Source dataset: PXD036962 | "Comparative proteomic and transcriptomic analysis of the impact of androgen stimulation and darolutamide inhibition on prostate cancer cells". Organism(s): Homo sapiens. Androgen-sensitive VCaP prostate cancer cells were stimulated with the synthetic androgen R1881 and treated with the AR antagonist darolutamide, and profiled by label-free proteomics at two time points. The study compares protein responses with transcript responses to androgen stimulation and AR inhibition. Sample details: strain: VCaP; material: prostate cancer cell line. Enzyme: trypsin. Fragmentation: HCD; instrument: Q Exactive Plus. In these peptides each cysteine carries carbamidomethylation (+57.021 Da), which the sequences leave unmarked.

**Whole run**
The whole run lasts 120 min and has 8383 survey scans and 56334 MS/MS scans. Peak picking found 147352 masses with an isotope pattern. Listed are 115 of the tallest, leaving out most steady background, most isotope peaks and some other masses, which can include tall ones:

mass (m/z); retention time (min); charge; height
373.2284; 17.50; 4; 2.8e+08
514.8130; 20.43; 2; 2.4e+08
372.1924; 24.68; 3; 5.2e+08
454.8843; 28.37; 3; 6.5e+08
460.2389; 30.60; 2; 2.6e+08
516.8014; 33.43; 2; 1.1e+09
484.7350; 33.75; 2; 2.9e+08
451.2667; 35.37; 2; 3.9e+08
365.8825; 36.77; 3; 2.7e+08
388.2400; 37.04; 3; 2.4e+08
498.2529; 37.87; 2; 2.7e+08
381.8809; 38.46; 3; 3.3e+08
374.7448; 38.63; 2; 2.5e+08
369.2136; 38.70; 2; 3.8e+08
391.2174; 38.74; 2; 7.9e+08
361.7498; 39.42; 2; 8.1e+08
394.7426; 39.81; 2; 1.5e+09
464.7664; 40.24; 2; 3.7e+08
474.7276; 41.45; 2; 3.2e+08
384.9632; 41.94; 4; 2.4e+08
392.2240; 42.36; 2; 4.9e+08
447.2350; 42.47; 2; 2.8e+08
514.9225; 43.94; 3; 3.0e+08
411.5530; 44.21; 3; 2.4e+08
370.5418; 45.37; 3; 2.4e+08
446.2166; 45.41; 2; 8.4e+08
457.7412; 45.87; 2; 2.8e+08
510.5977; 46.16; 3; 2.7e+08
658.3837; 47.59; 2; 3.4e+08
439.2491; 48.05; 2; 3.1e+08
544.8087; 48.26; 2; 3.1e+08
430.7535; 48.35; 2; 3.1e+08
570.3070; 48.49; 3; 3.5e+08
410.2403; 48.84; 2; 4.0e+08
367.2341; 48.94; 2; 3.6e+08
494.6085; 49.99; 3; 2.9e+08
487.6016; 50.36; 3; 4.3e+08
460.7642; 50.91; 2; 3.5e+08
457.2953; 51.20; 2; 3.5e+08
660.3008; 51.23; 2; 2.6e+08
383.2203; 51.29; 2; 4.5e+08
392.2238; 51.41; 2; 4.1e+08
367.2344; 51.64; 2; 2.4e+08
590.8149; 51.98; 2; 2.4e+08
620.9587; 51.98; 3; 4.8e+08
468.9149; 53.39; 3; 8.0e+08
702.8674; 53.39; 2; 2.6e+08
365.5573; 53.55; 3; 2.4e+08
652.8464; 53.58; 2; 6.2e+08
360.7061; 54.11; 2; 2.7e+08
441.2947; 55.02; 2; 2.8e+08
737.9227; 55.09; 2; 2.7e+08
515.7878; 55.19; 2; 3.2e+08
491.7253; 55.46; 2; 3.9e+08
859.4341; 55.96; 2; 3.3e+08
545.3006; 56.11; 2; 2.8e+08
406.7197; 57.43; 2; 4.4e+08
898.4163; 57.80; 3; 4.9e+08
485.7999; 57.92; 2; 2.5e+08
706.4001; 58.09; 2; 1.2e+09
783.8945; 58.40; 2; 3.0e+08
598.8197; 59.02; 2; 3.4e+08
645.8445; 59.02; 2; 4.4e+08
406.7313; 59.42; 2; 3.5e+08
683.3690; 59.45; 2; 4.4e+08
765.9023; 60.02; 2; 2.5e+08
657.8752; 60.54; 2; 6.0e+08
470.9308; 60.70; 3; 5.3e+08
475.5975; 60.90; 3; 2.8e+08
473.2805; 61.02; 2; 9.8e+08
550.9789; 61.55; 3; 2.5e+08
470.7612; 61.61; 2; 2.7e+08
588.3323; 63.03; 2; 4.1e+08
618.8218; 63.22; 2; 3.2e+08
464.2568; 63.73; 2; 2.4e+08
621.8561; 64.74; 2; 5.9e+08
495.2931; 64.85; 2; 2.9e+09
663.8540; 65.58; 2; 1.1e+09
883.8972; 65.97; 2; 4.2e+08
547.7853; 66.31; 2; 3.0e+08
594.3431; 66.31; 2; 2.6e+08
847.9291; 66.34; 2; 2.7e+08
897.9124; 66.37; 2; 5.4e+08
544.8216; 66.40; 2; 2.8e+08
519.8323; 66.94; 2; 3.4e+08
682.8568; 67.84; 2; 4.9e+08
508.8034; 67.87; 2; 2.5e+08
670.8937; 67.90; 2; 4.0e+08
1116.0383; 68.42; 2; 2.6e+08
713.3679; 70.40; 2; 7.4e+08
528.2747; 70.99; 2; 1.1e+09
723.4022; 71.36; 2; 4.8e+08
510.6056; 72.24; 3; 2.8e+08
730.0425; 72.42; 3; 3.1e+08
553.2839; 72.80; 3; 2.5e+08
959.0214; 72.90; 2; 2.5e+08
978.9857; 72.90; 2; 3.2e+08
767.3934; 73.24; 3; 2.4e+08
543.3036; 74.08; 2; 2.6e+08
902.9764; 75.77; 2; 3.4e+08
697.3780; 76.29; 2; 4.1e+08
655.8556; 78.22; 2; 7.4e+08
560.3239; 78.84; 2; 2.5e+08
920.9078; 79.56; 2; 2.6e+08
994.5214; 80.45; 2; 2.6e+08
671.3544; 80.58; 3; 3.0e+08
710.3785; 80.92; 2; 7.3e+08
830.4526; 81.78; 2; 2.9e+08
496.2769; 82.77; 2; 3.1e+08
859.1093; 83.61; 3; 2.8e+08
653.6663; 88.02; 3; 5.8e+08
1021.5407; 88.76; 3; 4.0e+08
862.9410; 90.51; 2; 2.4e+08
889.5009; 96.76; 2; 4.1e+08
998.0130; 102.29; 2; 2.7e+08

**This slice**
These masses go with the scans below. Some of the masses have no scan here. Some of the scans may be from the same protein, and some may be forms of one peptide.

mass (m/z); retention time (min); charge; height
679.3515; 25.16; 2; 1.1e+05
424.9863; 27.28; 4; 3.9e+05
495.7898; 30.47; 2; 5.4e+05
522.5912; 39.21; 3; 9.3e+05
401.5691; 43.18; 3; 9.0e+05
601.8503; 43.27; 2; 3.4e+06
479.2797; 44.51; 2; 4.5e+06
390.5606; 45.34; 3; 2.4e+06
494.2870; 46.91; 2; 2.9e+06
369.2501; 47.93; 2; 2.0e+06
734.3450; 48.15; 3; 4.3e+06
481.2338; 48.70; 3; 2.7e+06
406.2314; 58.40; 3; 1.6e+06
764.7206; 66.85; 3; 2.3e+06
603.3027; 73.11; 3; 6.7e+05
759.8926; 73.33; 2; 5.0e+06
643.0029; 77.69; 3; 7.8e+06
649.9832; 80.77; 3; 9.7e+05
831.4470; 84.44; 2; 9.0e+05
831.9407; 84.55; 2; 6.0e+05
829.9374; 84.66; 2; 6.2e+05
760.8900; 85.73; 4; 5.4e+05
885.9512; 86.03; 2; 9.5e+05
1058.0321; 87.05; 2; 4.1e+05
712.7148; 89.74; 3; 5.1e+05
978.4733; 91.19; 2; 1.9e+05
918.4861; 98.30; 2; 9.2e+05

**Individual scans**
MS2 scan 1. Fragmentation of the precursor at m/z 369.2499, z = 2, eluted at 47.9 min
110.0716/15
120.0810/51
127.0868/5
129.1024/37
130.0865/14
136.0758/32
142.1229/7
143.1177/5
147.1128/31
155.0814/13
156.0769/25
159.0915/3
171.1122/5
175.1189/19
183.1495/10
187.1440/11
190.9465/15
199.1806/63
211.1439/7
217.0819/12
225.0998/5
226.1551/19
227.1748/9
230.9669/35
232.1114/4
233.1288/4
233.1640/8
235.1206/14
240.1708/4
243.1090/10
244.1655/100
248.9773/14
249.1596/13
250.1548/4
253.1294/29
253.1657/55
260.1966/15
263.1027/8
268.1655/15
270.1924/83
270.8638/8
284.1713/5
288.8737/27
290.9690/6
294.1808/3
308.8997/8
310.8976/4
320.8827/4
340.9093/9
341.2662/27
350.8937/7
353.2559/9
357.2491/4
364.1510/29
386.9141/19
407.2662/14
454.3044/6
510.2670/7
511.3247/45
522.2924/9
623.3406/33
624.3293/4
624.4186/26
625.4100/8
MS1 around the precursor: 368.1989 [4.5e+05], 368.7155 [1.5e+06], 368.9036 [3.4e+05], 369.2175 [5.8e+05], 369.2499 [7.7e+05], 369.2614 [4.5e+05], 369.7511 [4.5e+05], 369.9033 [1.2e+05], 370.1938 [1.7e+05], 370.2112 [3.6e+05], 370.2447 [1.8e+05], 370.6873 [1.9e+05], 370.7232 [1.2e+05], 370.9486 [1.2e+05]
Assignments: 147.1128 -> y1 +K, 244.1655 -> y2 +P, 357.2491 -> y3 +L, 454.3044 -> y4 +P, 511.3247 -> y5 +G, 227.1748 -> b2 +IL, 129.1024 -> y1-H2O, 130.0865 -> y1-NH3, 226.1551 -> y2-H2O, 199.1806 -> a2, 268.1655 -> int(LGP)
Leading candidate: ILGPLPK (99%)
Source protein: Dual specificity protein kinase CLK1 (CLK1, P49759)

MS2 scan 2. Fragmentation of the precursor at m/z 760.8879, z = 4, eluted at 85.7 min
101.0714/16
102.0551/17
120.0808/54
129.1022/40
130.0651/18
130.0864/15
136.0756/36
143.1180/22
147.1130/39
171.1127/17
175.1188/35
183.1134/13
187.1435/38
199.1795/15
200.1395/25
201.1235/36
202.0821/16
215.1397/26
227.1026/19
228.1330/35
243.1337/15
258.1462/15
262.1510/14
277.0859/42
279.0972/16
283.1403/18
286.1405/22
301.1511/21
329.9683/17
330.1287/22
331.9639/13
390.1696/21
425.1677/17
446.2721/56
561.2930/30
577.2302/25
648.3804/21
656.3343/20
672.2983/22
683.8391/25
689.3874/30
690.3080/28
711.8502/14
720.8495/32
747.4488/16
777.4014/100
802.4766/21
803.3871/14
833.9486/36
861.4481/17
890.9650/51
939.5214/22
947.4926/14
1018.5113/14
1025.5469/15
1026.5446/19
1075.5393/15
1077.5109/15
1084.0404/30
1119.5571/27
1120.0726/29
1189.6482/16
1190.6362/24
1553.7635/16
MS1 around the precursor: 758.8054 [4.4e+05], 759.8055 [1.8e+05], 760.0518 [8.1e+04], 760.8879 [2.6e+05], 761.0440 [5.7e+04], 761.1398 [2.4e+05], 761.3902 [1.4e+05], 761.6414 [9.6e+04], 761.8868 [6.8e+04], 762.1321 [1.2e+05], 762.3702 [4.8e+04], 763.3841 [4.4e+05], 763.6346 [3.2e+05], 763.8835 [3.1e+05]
Assignments: 175.1188 -> y1 +R, 262.1510 -> y2 +S, 446.2721 -> y4 +AL, 561.2930 -> y5 +D, 689.3874 -> y6 +K, 802.4766 -> y7 +I, 939.5214 -> y8 +H, 656.3343 -> y11 2+ +EEN, 720.8495 -> y12 2+ +E, 1553.7635 -> y13 +L, 777.4014 -> y13 2+, 833.9486 -> y14 2+ +I, 890.9650 -> y15 2+ +N, 947.4926 -> y16 2+ +L, 1026.5446 -> y18 2+ +GT, 1084.0404 -> y19 2+ +N(deam), 1119.5571 -> y20 2+ +A, 202.0821 -> b2 +NS, 301.1511 -> b3 +V, 577.2302 -> b5 +M(ox)E, 690.3080 -> b6 +L, 803.3871 -> b7 +I, 711.8502 -> y12-H2O 2+, 1075.5393 -> y19-NH3 2+, 283.1403 -> b3-H2O, 672.2983 -> b6-H2O, 183.1134 -> int(LS-H2O), 187.1435 -> int(TL-CO), 200.1395 -> int(LN-CO), 201.1235 -> int(LS), 215.1397 -> int(TL), 228.1330 -> int(LN), 243.1337 -> int(EL), 277.0859 -> int(M(ox)E), 390.1696 -> int(M(ox)EL), 102.0551 -> immonium E
Leading candidate: NSVM(ox)ELIAN(deam)GTLNILEEENHIKDALSR (90%)
Source protein: Exportin-5 (XPO5, Q9HAV4)

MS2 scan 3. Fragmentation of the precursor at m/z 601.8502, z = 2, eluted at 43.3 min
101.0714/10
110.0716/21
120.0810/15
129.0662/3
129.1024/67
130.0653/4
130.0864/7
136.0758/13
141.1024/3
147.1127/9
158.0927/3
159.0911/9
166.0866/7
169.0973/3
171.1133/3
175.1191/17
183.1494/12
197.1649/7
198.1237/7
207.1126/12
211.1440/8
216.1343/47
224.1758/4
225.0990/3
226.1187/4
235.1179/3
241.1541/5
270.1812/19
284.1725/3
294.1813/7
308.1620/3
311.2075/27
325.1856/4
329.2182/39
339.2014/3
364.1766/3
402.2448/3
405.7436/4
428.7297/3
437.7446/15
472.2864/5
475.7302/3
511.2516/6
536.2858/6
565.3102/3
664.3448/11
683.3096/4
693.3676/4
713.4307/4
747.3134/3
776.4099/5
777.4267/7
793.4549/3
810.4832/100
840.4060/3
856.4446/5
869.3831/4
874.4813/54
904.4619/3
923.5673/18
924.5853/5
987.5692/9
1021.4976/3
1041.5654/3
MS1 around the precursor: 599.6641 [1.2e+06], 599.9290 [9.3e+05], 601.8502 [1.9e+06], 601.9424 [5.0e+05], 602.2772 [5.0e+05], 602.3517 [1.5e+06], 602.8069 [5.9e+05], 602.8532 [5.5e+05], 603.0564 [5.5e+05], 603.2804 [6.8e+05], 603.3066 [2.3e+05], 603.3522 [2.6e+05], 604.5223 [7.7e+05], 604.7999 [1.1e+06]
Assignments: 175.1191 -> y1 +R, 536.2858 -> y4 +TIM(ox), 664.3448 -> y5 +Q, 777.4267 -> y6 +L, 874.4813 -> y7 +P, 437.7446 -> y7 2+, 987.5692 -> y8 +L, 216.1343 -> b2 +SK, 329.2182 -> b3 +L, 270.1812 -> b5 2+ +PL, 158.0927 -> y1-NH3, 472.2864 -> y4-CH4SO, 713.4307 -> y6-CH4SO, 810.4832 -> y7-CH4SO, 405.7436 -> y7-CH4SO 2+, 923.5673 -> y8-CH4SO, 198.1237 -> b2-H2O, 311.2075 -> b3-H2O, 339.2014 -> int(PLQ), 101.0714 -> immonium Q
Leading candidate: SKLPLQTIM(ox)R (99%)
Source protein: Protein HID1 (HID1, Q8IV36)
Likely also present: SFQM(ox)QYNLR (2+), giving 402.2448 -> y3, 565.3102 -> y4, 693.3676 -> y5, 840.4060 -> y6

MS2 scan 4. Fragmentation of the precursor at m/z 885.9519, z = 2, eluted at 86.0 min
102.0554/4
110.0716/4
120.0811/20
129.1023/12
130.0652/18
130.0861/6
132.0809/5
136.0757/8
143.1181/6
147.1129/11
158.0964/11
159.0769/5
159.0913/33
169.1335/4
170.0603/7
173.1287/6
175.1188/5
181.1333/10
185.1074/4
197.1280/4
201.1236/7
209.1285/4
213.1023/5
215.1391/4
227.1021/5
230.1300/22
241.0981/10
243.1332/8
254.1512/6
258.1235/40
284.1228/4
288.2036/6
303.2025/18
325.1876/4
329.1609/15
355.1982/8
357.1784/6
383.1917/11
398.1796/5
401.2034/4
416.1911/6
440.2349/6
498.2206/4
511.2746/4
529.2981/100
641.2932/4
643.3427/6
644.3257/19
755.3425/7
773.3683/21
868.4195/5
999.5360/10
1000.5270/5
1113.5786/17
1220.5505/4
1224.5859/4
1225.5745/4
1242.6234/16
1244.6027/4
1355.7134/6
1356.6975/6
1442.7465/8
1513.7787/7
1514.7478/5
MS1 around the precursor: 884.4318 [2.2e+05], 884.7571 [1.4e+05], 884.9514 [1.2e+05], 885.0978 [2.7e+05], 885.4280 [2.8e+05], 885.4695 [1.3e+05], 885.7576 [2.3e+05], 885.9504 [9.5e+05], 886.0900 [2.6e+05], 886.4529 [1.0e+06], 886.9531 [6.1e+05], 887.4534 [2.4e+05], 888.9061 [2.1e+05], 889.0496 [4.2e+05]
Assignments: 147.1129 -> y1 +K, 303.2025 -> y3 +GV, 529.2981 -> y5 +PE, 644.3257 -> y6 +D, 773.3683 -> y7 +E, 999.5360 -> y9 +LL, 1113.5786 -> y10 +N, 1355.7134 -> y12 +LE, 1442.7465 -> y13 +S, 1513.7787 -> y14 +A, 258.1235 -> b2 +WA, 329.1609 -> b3 +A, 416.1911 -> b4 +S, 129.1023 -> y1-H2O, 130.0861 -> y1-NH3, 398.1796 -> b4-H2O, 755.3425 -> b7-NH3, 868.4195 -> b8-NH3, 1224.5859 -> b11-H2O, 1225.5745 -> b11-NH3, 230.1300 -> a2, 159.0769 -> int(AS), 173.1287 -> int(SL-CO), 201.1236 -> int(SL), 215.1391 -> int(LE-CO), 227.1021 -> int(PE), 243.1332 -> int(LE), 284.1228 -> int(PEG), 357.1784 -> int(LEN), 383.1917 -> int(PEGV), 401.2034 -> int(ASLE), 102.0554 -> immonium E, 159.0913 -> immonium W
Leading candidate: WAASLENLLEDPEGVK (99%)
Source protein: Regulator of G-protein signaling 10 (RGS10, O43665)

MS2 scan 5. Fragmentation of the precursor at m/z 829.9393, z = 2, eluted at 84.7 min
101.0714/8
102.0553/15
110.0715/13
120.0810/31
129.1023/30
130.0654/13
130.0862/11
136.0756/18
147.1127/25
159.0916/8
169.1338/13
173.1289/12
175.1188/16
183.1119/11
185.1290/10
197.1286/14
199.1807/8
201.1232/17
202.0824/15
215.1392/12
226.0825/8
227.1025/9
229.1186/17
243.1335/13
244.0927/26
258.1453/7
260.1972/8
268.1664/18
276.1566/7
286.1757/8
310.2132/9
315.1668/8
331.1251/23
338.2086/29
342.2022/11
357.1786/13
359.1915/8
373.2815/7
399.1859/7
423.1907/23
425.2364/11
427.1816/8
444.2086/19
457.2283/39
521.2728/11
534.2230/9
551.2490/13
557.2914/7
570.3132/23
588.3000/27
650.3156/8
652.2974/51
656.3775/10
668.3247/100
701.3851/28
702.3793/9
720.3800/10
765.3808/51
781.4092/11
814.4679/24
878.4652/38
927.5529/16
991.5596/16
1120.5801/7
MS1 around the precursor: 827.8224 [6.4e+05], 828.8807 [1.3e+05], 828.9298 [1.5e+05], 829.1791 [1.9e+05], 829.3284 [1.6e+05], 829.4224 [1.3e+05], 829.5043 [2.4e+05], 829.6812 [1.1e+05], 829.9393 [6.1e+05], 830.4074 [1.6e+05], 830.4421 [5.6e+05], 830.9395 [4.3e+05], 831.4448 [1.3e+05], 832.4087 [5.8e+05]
Assignments: 147.1127 -> y1 +K, 276.1566 -> y2 +E, 423.1907 -> y3 +M(ox), 551.2490 -> y4 +Q, 652.2974 -> y5 +T, 765.3808 -> y6 +L, 878.4652 -> y7 +L, 338.2086 -> b3 +(pyro)-QLL, 425.2364 -> b4 +S, 668.3247 -> b6 +NE, 781.4092 -> b7 +L, 129.1023 -> y1-H2O, 130.0862 -> y1-NH3, 258.1453 -> y2-H2O, 359.1915 -> y3-CH4SO, 534.2230 -> y4-NH3, 588.3000 -> y5-CH4SO, 701.3851 -> y6-CH4SO, 814.4679 -> y7-CH4SO, 927.5529 -> y8-CH4SO, 521.2728 -> b5-H2O, 650.3156 -> b6-H2O, 197.1286 -> a2, 310.2132 -> a3, 173.1289 -> int(LS-CO), 183.1119 -> int(LS-H2O), 201.1232 -> int(LS), 202.0824 -> int(SN), 215.1392 -> int(LT), 226.0825 -> int(NE-H2O), 243.1335 -> int(EL), 244.0927 -> int(NE), 315.1668 -> int(LSN), 331.1251 -> int(SNE), 357.1786 -> int(NEL), 444.2086 -> int(LSNE), 101.0714 -> immonium Q, 102.0553 -> immonium E
Leading candidate: (pyro)-QLLSNELLLTQM(ox)EK (99%)
Source protein: Exportin-5 (XPO5, Q9HAV4)

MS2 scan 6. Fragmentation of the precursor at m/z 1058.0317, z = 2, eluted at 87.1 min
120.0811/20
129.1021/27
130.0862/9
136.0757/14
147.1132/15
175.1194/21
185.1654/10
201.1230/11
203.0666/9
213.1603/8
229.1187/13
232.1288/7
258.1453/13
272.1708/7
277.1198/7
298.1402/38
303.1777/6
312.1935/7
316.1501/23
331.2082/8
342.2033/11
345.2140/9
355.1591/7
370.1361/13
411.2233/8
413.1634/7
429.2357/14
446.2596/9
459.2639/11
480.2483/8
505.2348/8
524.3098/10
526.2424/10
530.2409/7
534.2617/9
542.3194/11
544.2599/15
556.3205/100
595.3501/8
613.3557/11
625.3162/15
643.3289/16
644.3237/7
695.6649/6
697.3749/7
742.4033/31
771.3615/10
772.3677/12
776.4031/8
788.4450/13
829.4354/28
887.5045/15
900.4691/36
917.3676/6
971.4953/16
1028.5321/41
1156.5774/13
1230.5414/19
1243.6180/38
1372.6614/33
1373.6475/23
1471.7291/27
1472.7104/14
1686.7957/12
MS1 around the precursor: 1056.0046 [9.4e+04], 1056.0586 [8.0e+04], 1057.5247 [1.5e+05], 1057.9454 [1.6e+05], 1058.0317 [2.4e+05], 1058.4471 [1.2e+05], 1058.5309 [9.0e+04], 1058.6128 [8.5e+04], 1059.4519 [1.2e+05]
Assignments: 175.1194 -> y1 +R, 331.2082 -> y3 +GV, 459.2639 -> y5 +GA, 556.3205 -> y6 +P, 829.4354 -> y8 +SW, 900.4691 -> y9 +A, 971.4953 -> y10 +A, 1028.5321 -> y11 +G, 1156.5774 -> y12 +Q, 1243.6180 -> y13 +S, 1471.7291 -> y15 +VE, 203.0666 -> b2 +DS, 316.1501 -> b3 +L, 429.2357 -> b4 +L, 544.2599 -> b5 +D, 643.3289 -> b6 +V, 742.4033 -> b7 +V, 1372.6614 -> b14, 298.1402 -> b3-H2O, 411.2233 -> b4-H2O, 526.2424 -> b5-H2O, 625.3162 -> b6-H2O, 201.1230 -> int(SL), 229.1187 -> int(LD), 342.2033 -> int(LLD)
Leading candidate: DSLLDVVESQGAASWPGAGVR as its M+1 isotope (99%)
Source protein: DNA repair-scaffolding protein (SPIDR, Q14159)

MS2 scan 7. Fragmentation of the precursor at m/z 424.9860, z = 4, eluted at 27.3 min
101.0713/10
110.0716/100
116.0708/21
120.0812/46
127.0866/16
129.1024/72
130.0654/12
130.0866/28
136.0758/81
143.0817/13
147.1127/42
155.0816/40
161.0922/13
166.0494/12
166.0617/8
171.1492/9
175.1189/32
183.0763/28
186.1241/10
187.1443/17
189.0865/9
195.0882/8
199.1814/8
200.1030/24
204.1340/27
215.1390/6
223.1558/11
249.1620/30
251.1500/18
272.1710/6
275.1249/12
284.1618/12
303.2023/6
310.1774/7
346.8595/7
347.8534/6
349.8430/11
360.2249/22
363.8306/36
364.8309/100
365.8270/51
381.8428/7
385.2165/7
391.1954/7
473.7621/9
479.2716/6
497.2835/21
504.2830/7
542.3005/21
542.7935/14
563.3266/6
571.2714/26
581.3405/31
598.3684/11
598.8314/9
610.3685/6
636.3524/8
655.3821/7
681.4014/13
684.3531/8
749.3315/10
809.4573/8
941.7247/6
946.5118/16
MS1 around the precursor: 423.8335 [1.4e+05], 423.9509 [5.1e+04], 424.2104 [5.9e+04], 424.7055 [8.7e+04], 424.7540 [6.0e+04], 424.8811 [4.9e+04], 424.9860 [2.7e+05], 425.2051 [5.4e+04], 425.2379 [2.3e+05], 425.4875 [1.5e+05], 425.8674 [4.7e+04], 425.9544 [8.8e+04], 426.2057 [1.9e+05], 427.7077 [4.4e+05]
Assignments: 147.1127 -> y1 +K, 204.1340 -> y2 +G, 303.2023 -> y3 +V, 360.2249 -> y4 +G, 497.2835 -> y5 +H, 610.3685 -> y6 +I, 681.4014 -> y7 +A, 809.4573 -> y8 +Q, 946.5118 -> y9 +H, 473.7621 -> y9 2+, 542.3005 -> y10 2+ +H, 598.8314 -> y11 2+ +I, 655.3821 -> y12 2+ +L, 200.1030 -> b2 +AQ, 129.1024 -> y1-H2O, 130.0866 -> y1-NH3, 186.1241 -> y2-H2O, 183.0763 -> b2-NH3, 101.0713 -> immonium Q, 110.0716 -> immonium H
Leading candidate: AQSTLIHHQAIHGVGK (99%)
Source protein: Zinc finger protein 888 (ZNF888, P0CJ79)

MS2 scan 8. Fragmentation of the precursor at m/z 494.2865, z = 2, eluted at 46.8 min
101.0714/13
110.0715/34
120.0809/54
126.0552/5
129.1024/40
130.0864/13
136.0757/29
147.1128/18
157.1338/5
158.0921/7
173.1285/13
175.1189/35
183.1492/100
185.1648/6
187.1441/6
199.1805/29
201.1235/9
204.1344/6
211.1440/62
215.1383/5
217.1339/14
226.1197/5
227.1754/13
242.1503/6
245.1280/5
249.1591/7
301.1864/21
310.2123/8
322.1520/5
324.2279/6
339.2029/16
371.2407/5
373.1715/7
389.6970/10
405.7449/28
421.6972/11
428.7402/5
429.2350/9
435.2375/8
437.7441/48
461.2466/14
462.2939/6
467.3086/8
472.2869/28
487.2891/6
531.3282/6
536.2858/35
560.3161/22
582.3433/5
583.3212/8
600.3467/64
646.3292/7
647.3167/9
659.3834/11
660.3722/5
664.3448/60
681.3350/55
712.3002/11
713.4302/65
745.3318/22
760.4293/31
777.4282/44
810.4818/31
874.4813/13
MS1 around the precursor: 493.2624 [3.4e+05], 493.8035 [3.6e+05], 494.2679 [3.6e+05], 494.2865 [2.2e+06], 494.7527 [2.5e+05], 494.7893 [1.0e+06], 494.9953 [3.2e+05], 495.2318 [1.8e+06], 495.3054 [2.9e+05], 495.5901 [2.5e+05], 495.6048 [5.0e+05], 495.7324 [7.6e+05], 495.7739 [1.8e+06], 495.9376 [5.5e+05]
Compared with scan 3, the neutral mass is about 215.13 Da lighter. Recurring here: that scan's y1, y4, y5, y6, y7 and y7 2+.
Assignments: 175.1189 -> y1 +R, 322.1520 -> y2 +M(ox), 435.2375 -> y3 +I, 536.2858 -> y4 +T, 664.3448 -> y5 +Q, 777.4282 -> y6 +L, 874.4813 -> y7 +P, 437.7441 -> y7 2+, 211.1440 -> b2 +LP, 324.2279 -> b3 +L, 158.0921 -> y1-NH3, 371.2407 -> y3-CH4SO, 472.2869 -> y4-CH4SO, 600.3467 -> y5-CH4SO, 646.3292 -> y5-H2O, 647.3167 -> y5-NH3, 713.4302 -> y6-CH4SO, 810.4818 -> y7-CH4SO, 405.7449 -> y7-CH4SO 2+, 428.7402 -> y7-H2O 2+, 429.2350 -> y7-NH3 2+, 183.1492 -> a2, 339.2029 -> int(PLQ), 101.0714 -> immonium Q
Leading candidate: LPLQTIM(ox)R (99%)
Source protein: Protein HID1 (HID1, Q8IV36)

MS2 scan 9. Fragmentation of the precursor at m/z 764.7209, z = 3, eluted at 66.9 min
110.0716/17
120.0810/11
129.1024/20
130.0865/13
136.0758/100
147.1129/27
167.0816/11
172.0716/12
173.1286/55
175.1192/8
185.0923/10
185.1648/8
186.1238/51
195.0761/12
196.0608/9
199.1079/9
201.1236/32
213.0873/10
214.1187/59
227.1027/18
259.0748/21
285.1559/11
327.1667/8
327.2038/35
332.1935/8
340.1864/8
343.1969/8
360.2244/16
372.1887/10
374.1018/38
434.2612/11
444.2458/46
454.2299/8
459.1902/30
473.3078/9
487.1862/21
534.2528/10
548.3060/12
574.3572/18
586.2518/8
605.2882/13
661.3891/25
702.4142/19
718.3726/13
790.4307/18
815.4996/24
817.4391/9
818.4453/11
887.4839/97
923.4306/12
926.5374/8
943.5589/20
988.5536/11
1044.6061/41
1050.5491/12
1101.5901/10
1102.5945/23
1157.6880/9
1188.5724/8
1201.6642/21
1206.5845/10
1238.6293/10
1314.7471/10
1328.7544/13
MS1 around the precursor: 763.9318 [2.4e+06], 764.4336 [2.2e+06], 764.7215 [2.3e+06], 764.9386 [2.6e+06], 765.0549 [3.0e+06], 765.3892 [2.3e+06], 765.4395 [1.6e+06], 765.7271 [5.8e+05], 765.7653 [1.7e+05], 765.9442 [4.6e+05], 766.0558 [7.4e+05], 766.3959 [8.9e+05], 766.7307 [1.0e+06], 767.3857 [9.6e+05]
Assignments: 147.1129 -> y1 +K, 434.2612 -> y4 +SSI, 548.3060 -> y5 +N, 661.3891 -> y6 +L, 790.4307 -> y7 +E, 887.4839 -> y8 +P, 444.2458 -> y8 2+, 1050.5491 -> y9 +Y, 1238.6293 -> y11 +ST, 129.1024 -> y1-H2O, 130.0865 -> y1-NH3, 718.3726 -> y13-NH3 2+, 213.0873 -> b2-CH4SO, 259.0748 -> b2-H2O, 374.1018 -> b3-H2O, 487.1862 -> b4-H2O, 586.2518 -> b5-H2O, 923.4306 -> b8-H2O, 340.1864 -> int(PEL), 454.2299 -> int(PELN), 110.0716 -> immonium H, 136.0758 -> immonium Y
Leading candidate: EM(ox)DIVVHTLSTYPELNSSIK (90%)
Source protein: Vacuolar protein sorting-associated protein 26B (VPS26B, Q4G0F5)
Likely also present: NVIVNGLVLASDGQK (2+), giving 214.1187 -> b2, 327.2038 -> b3, 332.1935 -> y3, 534.2528 -> y5, 605.2882 -> y6, 817.4391 -> y8, 1101.5901 -> y11

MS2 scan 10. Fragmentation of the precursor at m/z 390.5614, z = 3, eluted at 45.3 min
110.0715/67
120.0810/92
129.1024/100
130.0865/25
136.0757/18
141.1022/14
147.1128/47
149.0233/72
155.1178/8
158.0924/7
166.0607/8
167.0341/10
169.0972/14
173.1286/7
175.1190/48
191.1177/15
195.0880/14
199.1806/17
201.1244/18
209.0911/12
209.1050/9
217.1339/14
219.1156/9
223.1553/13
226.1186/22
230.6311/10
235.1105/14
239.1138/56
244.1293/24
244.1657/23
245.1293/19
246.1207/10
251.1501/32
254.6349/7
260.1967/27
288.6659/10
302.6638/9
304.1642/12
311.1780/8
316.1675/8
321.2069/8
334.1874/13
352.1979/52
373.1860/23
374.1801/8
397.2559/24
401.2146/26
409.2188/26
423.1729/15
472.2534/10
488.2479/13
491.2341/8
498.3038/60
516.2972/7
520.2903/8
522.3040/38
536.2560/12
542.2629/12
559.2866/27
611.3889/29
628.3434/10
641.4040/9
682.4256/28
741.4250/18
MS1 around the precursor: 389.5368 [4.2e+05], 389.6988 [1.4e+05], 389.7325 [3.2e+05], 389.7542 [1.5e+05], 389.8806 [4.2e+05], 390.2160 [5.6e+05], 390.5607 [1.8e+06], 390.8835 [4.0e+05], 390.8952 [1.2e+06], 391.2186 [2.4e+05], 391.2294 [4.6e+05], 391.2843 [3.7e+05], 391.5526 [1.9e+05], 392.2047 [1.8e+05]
Assignments: 147.1128 -> y1 +K, 260.1967 -> y2 +L, 397.2559 -> y3 +H, 498.3038 -> y4 +T, 611.3889 -> y5 +I, 682.4256 -> y6 +A, 244.1293 -> b2 +DK, 488.2479 -> b4 +FP, 559.2866 -> b5 +A, 129.1024 -> y1-H2O, 130.0865 -> y1-NH3, 226.1186 -> b2-H2O, 373.1860 -> b3-H2O, 542.2629 -> b5-NH3, 316.1675 -> int(FPA), 334.1874 -> int(ITH-H2O), 352.1979 -> int(ITH), 520.2903 -> int(PAITH), 110.0715 -> immonium H, 120.0810 -> immonium F
Leading candidate: DKFPAITHLK (99%)
Source protein: Mediator of RNA polymerase II transcription subunit 16 (MED16, Q9Y2X0)

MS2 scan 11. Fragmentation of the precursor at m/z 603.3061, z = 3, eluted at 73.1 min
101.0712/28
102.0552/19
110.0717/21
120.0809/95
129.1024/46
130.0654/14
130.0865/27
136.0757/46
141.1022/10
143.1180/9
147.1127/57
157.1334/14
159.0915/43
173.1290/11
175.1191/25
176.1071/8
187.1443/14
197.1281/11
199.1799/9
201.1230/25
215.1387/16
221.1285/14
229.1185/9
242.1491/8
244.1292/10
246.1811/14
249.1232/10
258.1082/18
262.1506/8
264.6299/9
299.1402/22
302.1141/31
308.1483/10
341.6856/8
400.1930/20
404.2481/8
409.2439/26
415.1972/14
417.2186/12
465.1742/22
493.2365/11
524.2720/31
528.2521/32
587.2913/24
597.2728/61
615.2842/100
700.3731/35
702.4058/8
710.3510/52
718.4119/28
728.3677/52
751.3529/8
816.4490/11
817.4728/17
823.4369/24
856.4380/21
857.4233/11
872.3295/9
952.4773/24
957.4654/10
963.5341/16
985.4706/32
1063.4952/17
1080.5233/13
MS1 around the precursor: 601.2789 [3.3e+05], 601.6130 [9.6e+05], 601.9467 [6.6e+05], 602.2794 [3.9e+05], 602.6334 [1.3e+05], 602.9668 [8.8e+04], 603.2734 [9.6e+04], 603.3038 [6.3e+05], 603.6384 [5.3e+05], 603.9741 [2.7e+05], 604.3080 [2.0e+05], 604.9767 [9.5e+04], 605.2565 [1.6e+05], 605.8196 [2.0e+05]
Assignments: 147.1127 -> y1 +K, 246.1811 -> y2 +V, 409.2439 -> y3 +Y, 524.2720 -> y4 +D, 710.3510 -> y5 +W, 823.4369 -> y6 +I, 952.4773 -> y7 +E, 400.1930 -> b3 +RNE, 528.2521 -> b4 +Q, 264.6299 -> b4 2+, 615.2842 -> b5 +S, 308.1483 -> b5 2+, 728.3677 -> b6 +L, 985.4706 -> b8 +QE, 493.2365 -> b8 2+, 129.1024 -> y1-H2O, 130.0865 -> y1-NH3, 597.2728 -> b5-H2O, 299.1402 -> b5-H2O 2+, 587.2913 -> a5, 700.3731 -> a6, 173.1290 -> int(SL-CO), 201.1230 -> int(SL), 242.1491 -> int(LQ), 258.1082 -> int(EQ), 302.1141 -> int(WD), 415.1972 -> int(IWD), 465.1742 -> int(WDY), 101.0712 -> immonium Q, 102.0552 -> immonium E, 136.0757 -> immonium Y, 159.0915 -> immonium W
Leading candidate: RNEQSLQEIWDYVK (99%)
Source protein: LINE-1 retrotransposable element ORF1 protein (L1RE1, Q9UN81)

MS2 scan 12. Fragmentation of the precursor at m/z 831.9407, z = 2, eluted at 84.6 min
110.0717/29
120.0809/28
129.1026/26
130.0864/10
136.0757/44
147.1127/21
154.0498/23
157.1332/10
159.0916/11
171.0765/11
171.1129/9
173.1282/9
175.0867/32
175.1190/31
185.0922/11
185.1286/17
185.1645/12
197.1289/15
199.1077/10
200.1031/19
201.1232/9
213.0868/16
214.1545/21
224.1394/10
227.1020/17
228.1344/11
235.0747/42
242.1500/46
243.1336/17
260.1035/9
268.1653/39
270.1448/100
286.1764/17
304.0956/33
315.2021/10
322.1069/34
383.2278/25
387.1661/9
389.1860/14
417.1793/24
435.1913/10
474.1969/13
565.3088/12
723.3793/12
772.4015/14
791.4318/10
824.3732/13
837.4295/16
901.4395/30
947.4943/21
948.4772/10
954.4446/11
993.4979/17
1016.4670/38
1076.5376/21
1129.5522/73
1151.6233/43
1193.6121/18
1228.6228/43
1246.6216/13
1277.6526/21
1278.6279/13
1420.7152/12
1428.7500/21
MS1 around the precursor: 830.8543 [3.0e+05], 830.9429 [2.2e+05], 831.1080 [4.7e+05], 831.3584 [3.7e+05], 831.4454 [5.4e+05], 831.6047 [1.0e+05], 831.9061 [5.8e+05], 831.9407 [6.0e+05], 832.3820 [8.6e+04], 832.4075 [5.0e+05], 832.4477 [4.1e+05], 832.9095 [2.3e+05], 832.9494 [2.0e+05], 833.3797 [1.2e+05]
Assignments: 175.1190 -> y1 +R, 791.4318 -> y6, 993.4979 -> y8 +SD, 1193.6121 -> y10 +SI, 242.1500 -> b2 +QI, 224.1394 -> b2-H2O, 214.1545 -> a2, 120.0809 -> immonium F
Leading candidate: QIVQ(deam)SISDLNEIFR (35%); QIVQSISDLNEIFR as its M+1 isotope (5%); Q(deam)IVQSISDLNEIFR (5%); anything else (55%)
Source protein: Syntaxin-16 (STX16, O14662), if the peptide is right

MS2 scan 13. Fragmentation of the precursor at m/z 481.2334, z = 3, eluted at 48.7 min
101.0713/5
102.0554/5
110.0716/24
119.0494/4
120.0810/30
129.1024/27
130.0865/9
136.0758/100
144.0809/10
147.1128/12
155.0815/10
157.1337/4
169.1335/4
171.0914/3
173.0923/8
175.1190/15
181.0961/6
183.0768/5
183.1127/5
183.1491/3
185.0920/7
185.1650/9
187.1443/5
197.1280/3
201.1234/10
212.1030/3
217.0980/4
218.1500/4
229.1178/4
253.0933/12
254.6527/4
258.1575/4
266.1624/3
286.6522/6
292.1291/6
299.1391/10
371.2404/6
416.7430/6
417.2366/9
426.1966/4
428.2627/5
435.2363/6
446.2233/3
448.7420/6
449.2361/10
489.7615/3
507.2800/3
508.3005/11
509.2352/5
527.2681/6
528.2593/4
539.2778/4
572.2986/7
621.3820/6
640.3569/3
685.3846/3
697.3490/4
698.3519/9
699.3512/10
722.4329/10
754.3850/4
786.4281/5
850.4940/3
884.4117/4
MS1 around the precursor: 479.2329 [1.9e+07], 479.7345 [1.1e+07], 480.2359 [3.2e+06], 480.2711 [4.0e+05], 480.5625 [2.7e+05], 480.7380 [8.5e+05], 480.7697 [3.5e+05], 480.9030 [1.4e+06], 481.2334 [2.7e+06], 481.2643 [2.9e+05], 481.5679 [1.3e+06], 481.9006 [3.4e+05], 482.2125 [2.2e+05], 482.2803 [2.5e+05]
Assignments: 175.1190 -> y1 +R, 435.2363 -> y3 +LM(ox), 572.2986 -> y4 +H, 286.6522 -> y4 2+, 685.3846 -> y5 +L, 786.4281 -> y6 +T, 539.2778 -> y8 2+ +YQ, 258.1575 -> y2-CH4SO, 371.2404 -> y3-CH4SO, 508.3005 -> y4-CH4SO, 254.6527 -> y4-CH4SO 2+, 621.3820 -> y5-CH4SO, 722.4329 -> y6-CH4SO, 850.4940 -> y7-CH4SO, 448.7420 -> y7-H2O 2+, 449.2361 -> y7-NH3 2+, 507.2800 -> y8-CH4SO 2+, 183.0768 -> b2-H2O, 102.0554 -> a1, 173.0923 -> a2, 101.0713 -> immonium Q, 110.0716 -> immonium H, 136.0758 -> immonium Y
Leading candidate: EAYYQTLHLM(ox)R as its M+1 isotope (85%); anything else (15%)
Source protein: Serine/threonine-protein kinase RIO3 (RIOK3, O14730)

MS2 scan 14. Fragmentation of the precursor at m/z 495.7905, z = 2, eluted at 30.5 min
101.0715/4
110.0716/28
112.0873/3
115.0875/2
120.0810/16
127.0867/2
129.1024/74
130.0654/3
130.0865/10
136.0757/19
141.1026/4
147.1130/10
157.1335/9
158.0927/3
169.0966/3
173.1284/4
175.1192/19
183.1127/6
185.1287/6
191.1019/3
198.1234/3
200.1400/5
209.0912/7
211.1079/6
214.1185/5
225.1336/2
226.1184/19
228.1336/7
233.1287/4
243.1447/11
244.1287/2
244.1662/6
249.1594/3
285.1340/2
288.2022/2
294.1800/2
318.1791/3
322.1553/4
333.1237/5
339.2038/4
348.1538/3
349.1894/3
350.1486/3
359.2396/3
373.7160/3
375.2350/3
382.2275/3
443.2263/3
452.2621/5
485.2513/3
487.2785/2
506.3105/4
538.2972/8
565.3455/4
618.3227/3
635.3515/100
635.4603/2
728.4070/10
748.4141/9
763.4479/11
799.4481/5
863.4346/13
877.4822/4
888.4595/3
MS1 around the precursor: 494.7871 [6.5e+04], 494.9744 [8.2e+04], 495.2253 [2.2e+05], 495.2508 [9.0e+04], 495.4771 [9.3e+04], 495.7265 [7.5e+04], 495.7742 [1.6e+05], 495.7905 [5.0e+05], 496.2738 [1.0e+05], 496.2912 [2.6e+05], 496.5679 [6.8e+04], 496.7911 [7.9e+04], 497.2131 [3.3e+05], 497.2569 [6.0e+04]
Assignments: 175.1192 -> y1 +R, 288.2022 -> y2 +I, 375.2350 -> y3 +S, 538.2972 -> y4 +Y, 635.3515 -> y5 +P, 318.1791 -> y5 2+, 763.4479 -> y6 +K, 382.2275 -> y6 2+, 877.4822 -> y7 +N, 228.1336 -> b2 +LN, 158.0927 -> y1-NH3, 618.3227 -> y5-NH3, 373.7160 -> y6-NH3 2+, 211.1079 -> b2-NH3, 339.2038 -> b3-NH3, 200.1400 -> a2, 487.2785 -> p-NH3 2+, 348.1538 -> int(PYS), 112.0873 -> immonium R-NH3, 136.0757 -> immonium Y
Leading candidate: LNKPYSIR (99%)
Source protein: Protein HID1 (HID1, Q8IV36)

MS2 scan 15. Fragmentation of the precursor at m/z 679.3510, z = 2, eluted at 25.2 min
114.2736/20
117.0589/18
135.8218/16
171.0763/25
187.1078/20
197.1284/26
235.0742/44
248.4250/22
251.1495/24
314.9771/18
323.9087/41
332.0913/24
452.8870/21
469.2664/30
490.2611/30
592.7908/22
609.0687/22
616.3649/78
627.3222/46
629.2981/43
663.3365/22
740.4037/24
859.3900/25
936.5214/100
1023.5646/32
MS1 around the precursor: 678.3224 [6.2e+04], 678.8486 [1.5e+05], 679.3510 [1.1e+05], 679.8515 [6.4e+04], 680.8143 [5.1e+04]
Assignments: none
Leading candidate: no confident match

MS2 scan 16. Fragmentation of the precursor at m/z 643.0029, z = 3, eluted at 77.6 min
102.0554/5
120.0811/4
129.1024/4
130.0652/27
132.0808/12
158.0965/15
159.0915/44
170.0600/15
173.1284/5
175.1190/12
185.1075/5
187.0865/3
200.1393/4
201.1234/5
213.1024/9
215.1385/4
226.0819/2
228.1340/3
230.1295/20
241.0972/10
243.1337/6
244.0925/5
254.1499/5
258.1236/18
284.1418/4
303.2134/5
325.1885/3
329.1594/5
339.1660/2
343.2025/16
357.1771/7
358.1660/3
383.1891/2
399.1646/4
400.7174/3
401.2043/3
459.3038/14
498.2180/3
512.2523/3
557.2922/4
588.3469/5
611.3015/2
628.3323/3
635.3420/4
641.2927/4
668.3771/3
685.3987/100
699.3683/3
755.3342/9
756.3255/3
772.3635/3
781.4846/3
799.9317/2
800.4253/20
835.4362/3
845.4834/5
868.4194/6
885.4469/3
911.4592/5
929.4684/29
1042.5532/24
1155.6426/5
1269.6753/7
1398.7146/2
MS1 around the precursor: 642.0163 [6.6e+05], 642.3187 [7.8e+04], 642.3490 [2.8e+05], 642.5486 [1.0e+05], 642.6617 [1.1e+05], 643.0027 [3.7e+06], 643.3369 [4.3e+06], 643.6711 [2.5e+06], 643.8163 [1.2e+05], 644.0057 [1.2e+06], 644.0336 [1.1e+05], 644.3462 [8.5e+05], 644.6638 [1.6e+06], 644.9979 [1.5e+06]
Against scan 4, this peptide measures about 156.10 Da heavier. The peaks in common include scan 4's b2 and b3. Moved by the same mass: that scan's y1 to 303.2134 (y2 here), y3 to 459.3038 (y4 here), y5 to 685.3987 (y6 here), y6 to 800.4253 (y7 here), y7 to 929.4684 (y8 here).
Assignments: 175.1190 -> y1 +R, 303.2134 -> y2 +K, 459.3038 -> y4 +GV, 588.3469 -> y5 +E, 685.3987 -> y6 +P, 343.2025 -> y6 2+, 800.4253 -> y7 +D, 400.7174 -> y7 2+, 929.4684 -> y8 +E, 1042.5532 -> y9 +L, 1155.6426 -> y10 +L, 1269.6753 -> y11 +N, 635.3420 -> y11 2+, 1398.7146 -> y12 +E, 835.4362 -> y15 2+ +ASL, 557.2922 -> y15 3+, 258.1236 -> b2 +WA, 329.1594 -> b3 +A, 772.3635 -> b7, 885.4469 -> b8 +L, 668.3771 -> y6-NH3, 911.4592 -> y8-H2O, 755.3342 -> b7-NH3, 868.4194 -> b8-NH3, 230.1295 -> a2, 173.1284 -> int(SL-CO), 200.1393 -> int(NL-CO), 201.1234 -> int(SL), 215.1385 -> int(LE-CO), 226.0819 -> int(EN-H2O), 228.1340 -> int(NL), 243.1337 -> int(LE), 244.0925 -> int(EN), 339.1660 -> int(LEN-H2O), 357.1771 -> int(LEN), 383.1891 -> int(PEGV), 401.2043 -> int(ASLE), 102.0554 -> immonium E, 159.0915 -> immonium W
Leading candidate: WAASLENLLEDPEGVKR (99%)
Source protein: Regulator of G-protein signaling 10 (RGS10, O43665)

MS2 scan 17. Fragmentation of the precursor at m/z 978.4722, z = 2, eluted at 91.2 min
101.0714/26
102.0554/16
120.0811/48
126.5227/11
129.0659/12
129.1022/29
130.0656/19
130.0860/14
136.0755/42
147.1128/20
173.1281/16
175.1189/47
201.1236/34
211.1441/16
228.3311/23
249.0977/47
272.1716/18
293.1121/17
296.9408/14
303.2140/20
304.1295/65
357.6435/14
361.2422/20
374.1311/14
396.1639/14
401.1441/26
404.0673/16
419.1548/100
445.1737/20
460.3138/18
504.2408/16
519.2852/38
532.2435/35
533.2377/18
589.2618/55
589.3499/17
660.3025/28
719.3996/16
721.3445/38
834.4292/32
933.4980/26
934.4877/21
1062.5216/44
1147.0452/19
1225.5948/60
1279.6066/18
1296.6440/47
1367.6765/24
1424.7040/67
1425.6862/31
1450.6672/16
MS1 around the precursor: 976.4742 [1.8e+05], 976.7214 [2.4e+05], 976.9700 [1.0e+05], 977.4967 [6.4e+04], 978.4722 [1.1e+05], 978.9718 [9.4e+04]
Assignments: 175.1189 -> y1 +R, 303.2140 -> y2 +K, 519.2852 -> y4 +SE, 721.3445 -> y6 +SD, 834.4292 -> y7 +L, 933.4980 -> y8 +V, 1225.5948 -> y10 +YE, 1296.6440 -> y11 +A, 1367.6765 -> y12 +A, 1424.7040 -> y13 +G, 304.1295 -> b2 +(fo)-FQ, 419.1548 -> b3 +D, 532.2435 -> b4 +L, 589.2618 -> b5 +G, 660.3025 -> b6 +A, 1279.6066 -> y11-NH3, 401.1441 -> b3-H2O, 504.2408 -> a4, 129.0659 -> int(GA), 173.1281 -> int(LS-CO), 201.1236 -> int(LS), 293.1121 -> int(YE), 101.0714 -> immonium Q, 102.0554 -> immonium E, 120.0811 -> immonium F, 136.0755 -> immonium Y
Leading candidate: (fo)-FQDLGAAYEVLSDSEKR (90%)
Source protein: DnaJ homolog subfamily B member 11 (DNAJB11, Q9UBS4)

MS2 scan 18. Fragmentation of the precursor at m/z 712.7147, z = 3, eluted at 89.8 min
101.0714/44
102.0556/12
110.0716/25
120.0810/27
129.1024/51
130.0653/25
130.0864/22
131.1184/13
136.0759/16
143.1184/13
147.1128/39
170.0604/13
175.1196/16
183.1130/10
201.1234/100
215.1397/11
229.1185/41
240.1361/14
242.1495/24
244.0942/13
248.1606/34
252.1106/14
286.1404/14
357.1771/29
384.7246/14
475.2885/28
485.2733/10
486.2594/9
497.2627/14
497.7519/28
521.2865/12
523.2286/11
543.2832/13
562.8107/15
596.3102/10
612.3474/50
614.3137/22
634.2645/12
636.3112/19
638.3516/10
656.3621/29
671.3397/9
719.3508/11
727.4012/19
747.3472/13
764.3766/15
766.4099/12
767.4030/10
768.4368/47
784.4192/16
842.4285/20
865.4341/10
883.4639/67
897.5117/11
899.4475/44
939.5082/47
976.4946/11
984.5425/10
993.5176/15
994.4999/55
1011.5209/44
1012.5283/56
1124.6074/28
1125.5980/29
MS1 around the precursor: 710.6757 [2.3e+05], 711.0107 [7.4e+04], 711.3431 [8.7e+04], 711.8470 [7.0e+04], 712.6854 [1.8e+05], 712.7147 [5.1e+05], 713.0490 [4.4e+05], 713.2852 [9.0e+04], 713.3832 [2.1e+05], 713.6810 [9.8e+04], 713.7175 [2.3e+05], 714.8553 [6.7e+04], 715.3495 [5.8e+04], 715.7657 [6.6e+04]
Assignments: 147.1128 -> y1 +K, 248.1606 -> y2 +T, 475.2885 -> y4 +NI, 612.3474 -> y5 +H, 768.4368 -> y7 +GV, 384.7246 -> y7 2+, 883.4639 -> y8 +D, 1011.5209 -> y9 +Q, 1124.6074 -> y10 +I, 562.8107 -> y10 2+, 229.1185 -> b2 +DL, 357.1771 -> b3 +Q, 485.2733 -> b4 +K, 614.3137 -> b5 +E, 727.4012 -> b6 +L, 842.4285 -> b7 +D, 899.4475 -> b8 +G, 1012.5283 -> b9 +I, 129.1024 -> y1-H2O, 130.0864 -> y1-NH3, 993.5176 -> y9-H2O, 994.4999 -> y9-NH3, 497.2627 -> y9-H2O 2+, 497.7519 -> y9-NH3 2+, 596.3102 -> b5-H2O, 201.1234 -> a2, 984.5425 -> a9, 215.1397 -> int(IT), 242.1495 -> int(LQ), 244.0942 -> int(QD), 252.1106 -> int(HN), 286.1404 -> int(LDG), 486.2594 -> int(KELD), 101.0714 -> immonium Q, 102.0556 -> immonium E, 110.0716 -> immonium H
Leading candidate: DLQKELDGIIQDGVHNITK (99%)
Source protein: ATP-dependent RNA helicase SUPV3L1, mitochondrial (SUPV3L1, Q8IYB8)

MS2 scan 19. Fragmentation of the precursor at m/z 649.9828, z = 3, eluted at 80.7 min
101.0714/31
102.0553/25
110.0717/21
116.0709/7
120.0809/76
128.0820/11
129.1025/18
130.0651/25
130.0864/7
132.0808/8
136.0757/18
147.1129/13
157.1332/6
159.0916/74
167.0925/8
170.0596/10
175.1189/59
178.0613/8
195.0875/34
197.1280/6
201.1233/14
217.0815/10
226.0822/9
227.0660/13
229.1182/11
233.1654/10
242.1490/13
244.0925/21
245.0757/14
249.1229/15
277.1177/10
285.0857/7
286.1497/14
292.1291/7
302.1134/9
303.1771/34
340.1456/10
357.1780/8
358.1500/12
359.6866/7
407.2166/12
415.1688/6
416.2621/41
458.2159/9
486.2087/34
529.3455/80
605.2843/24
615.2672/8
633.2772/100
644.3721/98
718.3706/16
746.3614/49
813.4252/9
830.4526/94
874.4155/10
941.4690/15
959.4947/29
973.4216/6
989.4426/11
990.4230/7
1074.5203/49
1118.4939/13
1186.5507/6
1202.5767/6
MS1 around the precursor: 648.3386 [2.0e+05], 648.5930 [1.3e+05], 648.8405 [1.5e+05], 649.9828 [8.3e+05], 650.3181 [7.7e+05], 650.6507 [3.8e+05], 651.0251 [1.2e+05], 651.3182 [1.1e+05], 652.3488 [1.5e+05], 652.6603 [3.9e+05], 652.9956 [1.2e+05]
Assignments: 175.1189 -> y1 +R, 303.1771 -> y2 +Q, 416.2621 -> y3 +L, 529.3455 -> y4 +L, 644.3721 -> y5 +D, 830.4526 -> y6 +W, 959.4947 -> y7 +E, 1074.5203 -> y8 +D, 1202.5767 -> y9 +Q, 195.0875 -> b2 +GH, 358.1500 -> b3 +Y, 415.1688 -> b4 +G, 486.2087 -> b5 +A, 633.2772 -> b6 +F, 746.3614 -> b7 +L, 874.4155 -> b8 +Q, 989.4426 -> b9 +D, 1118.4939 -> b10 +E, 286.1497 -> y2-NH3, 813.4252 -> y6-NH3, 407.2166 -> y6-NH3 2+, 615.2672 -> b6-H2O, 167.0925 -> a2, 458.2159 -> a5, 605.2843 -> a6, 718.3706 -> a7, 201.1233 -> int(DL-CO), 217.0815 -> int(DE-CO), 227.0660 -> int(DE-H2O), 229.1182 -> int(DL), 242.1490 -> int(LQ), 244.0925 -> int(QD), 245.0757 -> int(DE), 292.1291 -> int(YGA), 302.1134 -> int(WD), 357.1780 -> int(LQD), 101.0714 -> immonium Q, 102.0553 -> immonium E, 110.0717 -> immonium H, 120.0809 -> immonium F, 136.0757 -> immonium Y, 159.0916 -> immonium W
Leading candidate: GHYGAFLQDEWDLLQR (99%)
Source protein: tRNA-dihydrouridine(16/17) synthase [NAD(P)(+)]-like (DUS1L, Q6P1R4)

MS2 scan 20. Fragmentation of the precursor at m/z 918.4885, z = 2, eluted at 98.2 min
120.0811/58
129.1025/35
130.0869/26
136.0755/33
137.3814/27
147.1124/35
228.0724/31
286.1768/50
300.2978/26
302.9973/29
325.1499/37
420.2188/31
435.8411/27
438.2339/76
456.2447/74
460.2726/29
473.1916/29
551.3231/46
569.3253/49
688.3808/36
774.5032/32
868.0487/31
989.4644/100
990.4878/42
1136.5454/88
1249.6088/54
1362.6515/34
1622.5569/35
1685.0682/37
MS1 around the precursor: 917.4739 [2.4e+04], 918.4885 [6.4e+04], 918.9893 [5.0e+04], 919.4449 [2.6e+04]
Assignments: 147.1124 -> y1 +K, 460.2726 -> y4 +EAL, 688.3808 -> y6 +DL, 989.4644 -> y9 +GED, 1136.5454 -> y10 +F, 1249.6088 -> y11 +L, 129.1025 -> y1-H2O, 130.0869 -> y1-NH3, 456.2447 -> b5-H2O, 569.3253 -> b6-H2O, 120.0811 -> immonium F
Leading candidate: STITALLFGEDDLEALK (90%)
Source protein: Small G protein signaling modulator 3 (SGSM3, Q96HU1)

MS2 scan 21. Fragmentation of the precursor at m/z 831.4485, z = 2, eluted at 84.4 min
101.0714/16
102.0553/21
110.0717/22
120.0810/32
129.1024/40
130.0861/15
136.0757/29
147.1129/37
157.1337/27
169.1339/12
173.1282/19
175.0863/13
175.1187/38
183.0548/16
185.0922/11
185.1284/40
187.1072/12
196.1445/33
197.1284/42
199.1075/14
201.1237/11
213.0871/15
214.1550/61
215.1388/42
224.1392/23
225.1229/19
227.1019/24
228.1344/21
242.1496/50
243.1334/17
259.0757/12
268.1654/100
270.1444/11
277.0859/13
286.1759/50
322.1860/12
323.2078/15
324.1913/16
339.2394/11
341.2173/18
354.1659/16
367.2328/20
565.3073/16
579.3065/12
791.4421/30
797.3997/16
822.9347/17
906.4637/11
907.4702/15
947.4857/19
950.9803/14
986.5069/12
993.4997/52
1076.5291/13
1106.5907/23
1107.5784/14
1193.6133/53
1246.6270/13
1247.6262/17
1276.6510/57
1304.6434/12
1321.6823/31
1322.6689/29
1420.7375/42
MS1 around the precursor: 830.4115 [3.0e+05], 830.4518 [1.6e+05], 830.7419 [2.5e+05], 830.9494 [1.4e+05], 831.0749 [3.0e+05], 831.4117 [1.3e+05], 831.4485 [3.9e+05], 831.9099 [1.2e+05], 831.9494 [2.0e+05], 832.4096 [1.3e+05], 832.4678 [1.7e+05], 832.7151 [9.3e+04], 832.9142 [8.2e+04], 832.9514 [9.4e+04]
Assignments: 175.1187 -> y1 +R, 322.1860 -> y2 +F, 791.4421 -> y6, 906.4637 -> y7 +D, 993.4997 -> y8 +S, 1106.5907 -> y9 +I, 1193.6133 -> y10 +S, 1321.6823 -> y11 +Q, 1420.7375 -> y12 +V, 242.1496 -> b2 +QI, 341.2173 -> b3 +V, 1304.6434 -> y11-NH3, 224.1392 -> b2-H2O, 225.1229 -> b2-NH3, 323.2078 -> b3-H2O, 324.1913 -> b3-NH3, 101.0714 -> a1, 214.1550 -> a2, 822.9347 -> p-NH3 2+, 102.0553 -> immonium E, 120.0810 -> immonium F
Leading candidate: QIVQSISDLNEIFR (99%)
Source protein: Syntaxin-16 (STX16, O14662)

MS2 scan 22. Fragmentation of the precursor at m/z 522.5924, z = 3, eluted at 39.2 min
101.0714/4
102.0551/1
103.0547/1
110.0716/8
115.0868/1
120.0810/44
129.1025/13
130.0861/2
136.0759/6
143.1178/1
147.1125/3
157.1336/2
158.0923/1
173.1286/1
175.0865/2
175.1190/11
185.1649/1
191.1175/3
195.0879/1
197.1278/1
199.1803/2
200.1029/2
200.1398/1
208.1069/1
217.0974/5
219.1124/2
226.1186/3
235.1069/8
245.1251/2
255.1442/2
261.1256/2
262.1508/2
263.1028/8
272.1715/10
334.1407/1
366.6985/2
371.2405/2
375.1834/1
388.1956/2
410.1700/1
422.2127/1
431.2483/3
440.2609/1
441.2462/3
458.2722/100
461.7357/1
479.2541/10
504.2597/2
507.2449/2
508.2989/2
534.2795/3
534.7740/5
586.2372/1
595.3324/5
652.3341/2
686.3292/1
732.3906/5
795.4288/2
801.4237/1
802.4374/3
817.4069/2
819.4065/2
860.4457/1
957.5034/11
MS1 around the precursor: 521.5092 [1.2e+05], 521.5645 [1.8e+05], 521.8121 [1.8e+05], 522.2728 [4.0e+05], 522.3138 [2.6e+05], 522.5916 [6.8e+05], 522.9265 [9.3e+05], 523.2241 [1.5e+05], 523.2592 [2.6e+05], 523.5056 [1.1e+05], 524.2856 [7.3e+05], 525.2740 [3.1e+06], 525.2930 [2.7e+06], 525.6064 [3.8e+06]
Assignments: 175.1190 -> y1 +R, 272.1715 -> y2 +P, 371.2405 -> y3 +V, 508.2989 -> y4 +H, 595.3324 -> y5 +S, 732.3906 -> y6 +H, 366.6985 -> y6 2+, 860.4457 -> y7 +Q, 957.5034 -> y8 +P, 479.2541 -> y8 2+, 652.3341 -> y11 2+ +FAQ, 263.1028 -> b2 +FD, 410.1700 -> b3 +F, 158.0923 -> y1-NH3, 255.1442 -> y2-NH3, 422.2127 -> y7-NH3 2+, 534.2795 -> y9-H2O 2+, 534.7740 -> y9-NH3 2+, 235.1069 -> a2, 191.1175 -> int(FA-CO), 197.1278 -> int(VP), 200.1029 -> int(AQ), 219.1124 -> int(FA), 226.1186 -> int(QP), 334.1407 -> int(DFA), 101.0714 -> immonium Q, 110.0716 -> immonium H, 120.0810 -> immonium F
Leading candidate: FDFAQPQHSHVPR (99%)
Source protein: GPI ethanolamine phosphate transferase 3, catalytic subunit (PIGO, Q8TEQ8)

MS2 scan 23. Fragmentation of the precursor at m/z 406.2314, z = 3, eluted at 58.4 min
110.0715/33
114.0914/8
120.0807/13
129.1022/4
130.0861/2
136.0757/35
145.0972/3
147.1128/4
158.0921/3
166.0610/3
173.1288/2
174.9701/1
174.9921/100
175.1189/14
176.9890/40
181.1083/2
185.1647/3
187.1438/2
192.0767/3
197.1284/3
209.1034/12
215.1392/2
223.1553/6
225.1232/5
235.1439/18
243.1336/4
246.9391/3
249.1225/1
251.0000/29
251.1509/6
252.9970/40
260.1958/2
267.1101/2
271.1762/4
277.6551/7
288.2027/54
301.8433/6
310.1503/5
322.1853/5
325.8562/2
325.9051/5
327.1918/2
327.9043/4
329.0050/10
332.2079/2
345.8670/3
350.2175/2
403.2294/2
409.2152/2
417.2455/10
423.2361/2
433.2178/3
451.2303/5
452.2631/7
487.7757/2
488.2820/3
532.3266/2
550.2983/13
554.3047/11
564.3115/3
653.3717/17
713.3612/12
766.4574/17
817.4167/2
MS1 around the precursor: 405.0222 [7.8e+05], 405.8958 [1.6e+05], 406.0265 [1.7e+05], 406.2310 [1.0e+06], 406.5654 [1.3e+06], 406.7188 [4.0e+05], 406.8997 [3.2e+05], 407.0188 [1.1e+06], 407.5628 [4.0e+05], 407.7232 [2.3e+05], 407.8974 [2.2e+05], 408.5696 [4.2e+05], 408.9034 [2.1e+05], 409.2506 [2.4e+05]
Assignments: 175.1189 -> y1 +R, 288.2027 -> y2 +L, 417.2455 -> y3 +E, 554.3047 -> y4 +H, 277.6551 -> y4 2+, 653.3717 -> y5 +V, 327.1918 -> y5 2+, 766.4574 -> y6 +L, 452.2631 -> y7 2+ +H, 301.8433 -> y7 3+, 487.7757 -> y8 2+ +A, 243.1336 -> b2 +(fo)-IT, 451.2303 -> b4 +AH, 564.3115 -> b5 +L, 158.0921 -> y1-NH3, 271.1762 -> y2-NH3, 225.1232 -> b2-H2O, 433.2178 -> b4-H2O, 114.0914 -> a1, 215.1392 -> a2, 423.2361 -> a4, 310.1503 -> int(TAH), 322.1853 -> int(AHL), 350.2175 -> int(HLV), 110.0715 -> immonium H, 488.2820 -> y8 2+ M+1
Leading candidate: (fo)-ITAHLVHELR (80%); IT(fo)AHLVHELR (5%)
The site of the modification is ambiguous.
Source protein: 3-ketoacyl-CoA thiolase, mitochondrial (ACAA2, P42765)

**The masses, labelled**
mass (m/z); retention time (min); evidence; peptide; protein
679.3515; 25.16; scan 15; unknown; -
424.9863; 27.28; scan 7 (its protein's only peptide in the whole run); AQSTLIHHQAIHGVGK; ZNF888 (rests on one peptide)
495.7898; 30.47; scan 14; LNKPYSIR; HID1
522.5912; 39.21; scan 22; FDFAQPQHSHVPR; PIGO
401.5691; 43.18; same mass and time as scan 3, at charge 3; SKLPLQTIM(ox)R; HID1
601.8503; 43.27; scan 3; SKLPLQTIM(ox)R; HID1
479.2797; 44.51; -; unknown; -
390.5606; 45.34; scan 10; DKFPAITHLK; MED16
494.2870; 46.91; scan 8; LPLQTIM(ox)R; HID1
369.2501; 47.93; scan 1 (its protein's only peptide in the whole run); ILGPLPK; CLK1 (rests on one peptide)
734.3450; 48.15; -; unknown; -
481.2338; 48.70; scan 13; EAYYQTLHLM(ox)R as its M+1 isotope; RIOK3
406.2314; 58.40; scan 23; (fo)-ITAHLVHELR (site uncertain); ACAA2
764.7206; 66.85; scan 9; EM(ox)DIVVHTLSTYPELNSSIK; VPS26B
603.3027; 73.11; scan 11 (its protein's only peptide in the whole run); RNEQSLQEIWDYVK; L1RE1 (rests on one peptide)
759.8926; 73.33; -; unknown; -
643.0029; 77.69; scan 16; WAASLENLLEDPEGVKR; RGS10
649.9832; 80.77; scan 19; GHYGAFLQDEWDLLQR; DUS1L
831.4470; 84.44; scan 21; QIVQSISDLNEIFR; STX16
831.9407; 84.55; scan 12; QIVQ(deam)SISDLNEIFR (only a guess); STX16, if the peptide is right
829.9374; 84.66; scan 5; (pyro)-QLLSNELLLTQM(ox)EK; XPO5
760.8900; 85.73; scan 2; NSVM(ox)ELIAN(deam)GTLNILEEENHIKDALSR; XPO5
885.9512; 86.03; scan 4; WAASLENLLEDPEGVK; RGS10
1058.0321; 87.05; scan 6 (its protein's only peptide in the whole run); DSLLDVVESQGAASWPGAGVR as its M+1 isotope; SPIDR (rests on one peptide)
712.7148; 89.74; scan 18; DLQKELDGIIQDGVHNITK; SUPV3L1
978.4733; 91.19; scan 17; (fo)-FQDLGAAYEVLSDSEKR; DNAJB11
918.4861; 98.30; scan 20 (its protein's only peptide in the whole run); STITALLFGEDDLEALK; SGSM3 (rests on one peptide)

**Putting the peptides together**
- Scans 2 and 5: 2 peptides of Exportin-5 (XPO5, Q9HAV4). These scans cover residues 92-118 and 632-645 of its 1204 residues.
- Scans 3, 8 and 14: 3 peptides of Protein HID1 (HID1, Q8IV36). These scans cover residues 439-446 and 690-699 of its 788 residues.
- Scans 4 and 16: 2 peptides of Regulator of G-protein signaling 10 (RGS10, O43665). These scans cover residues 38-54 of its 181 residues.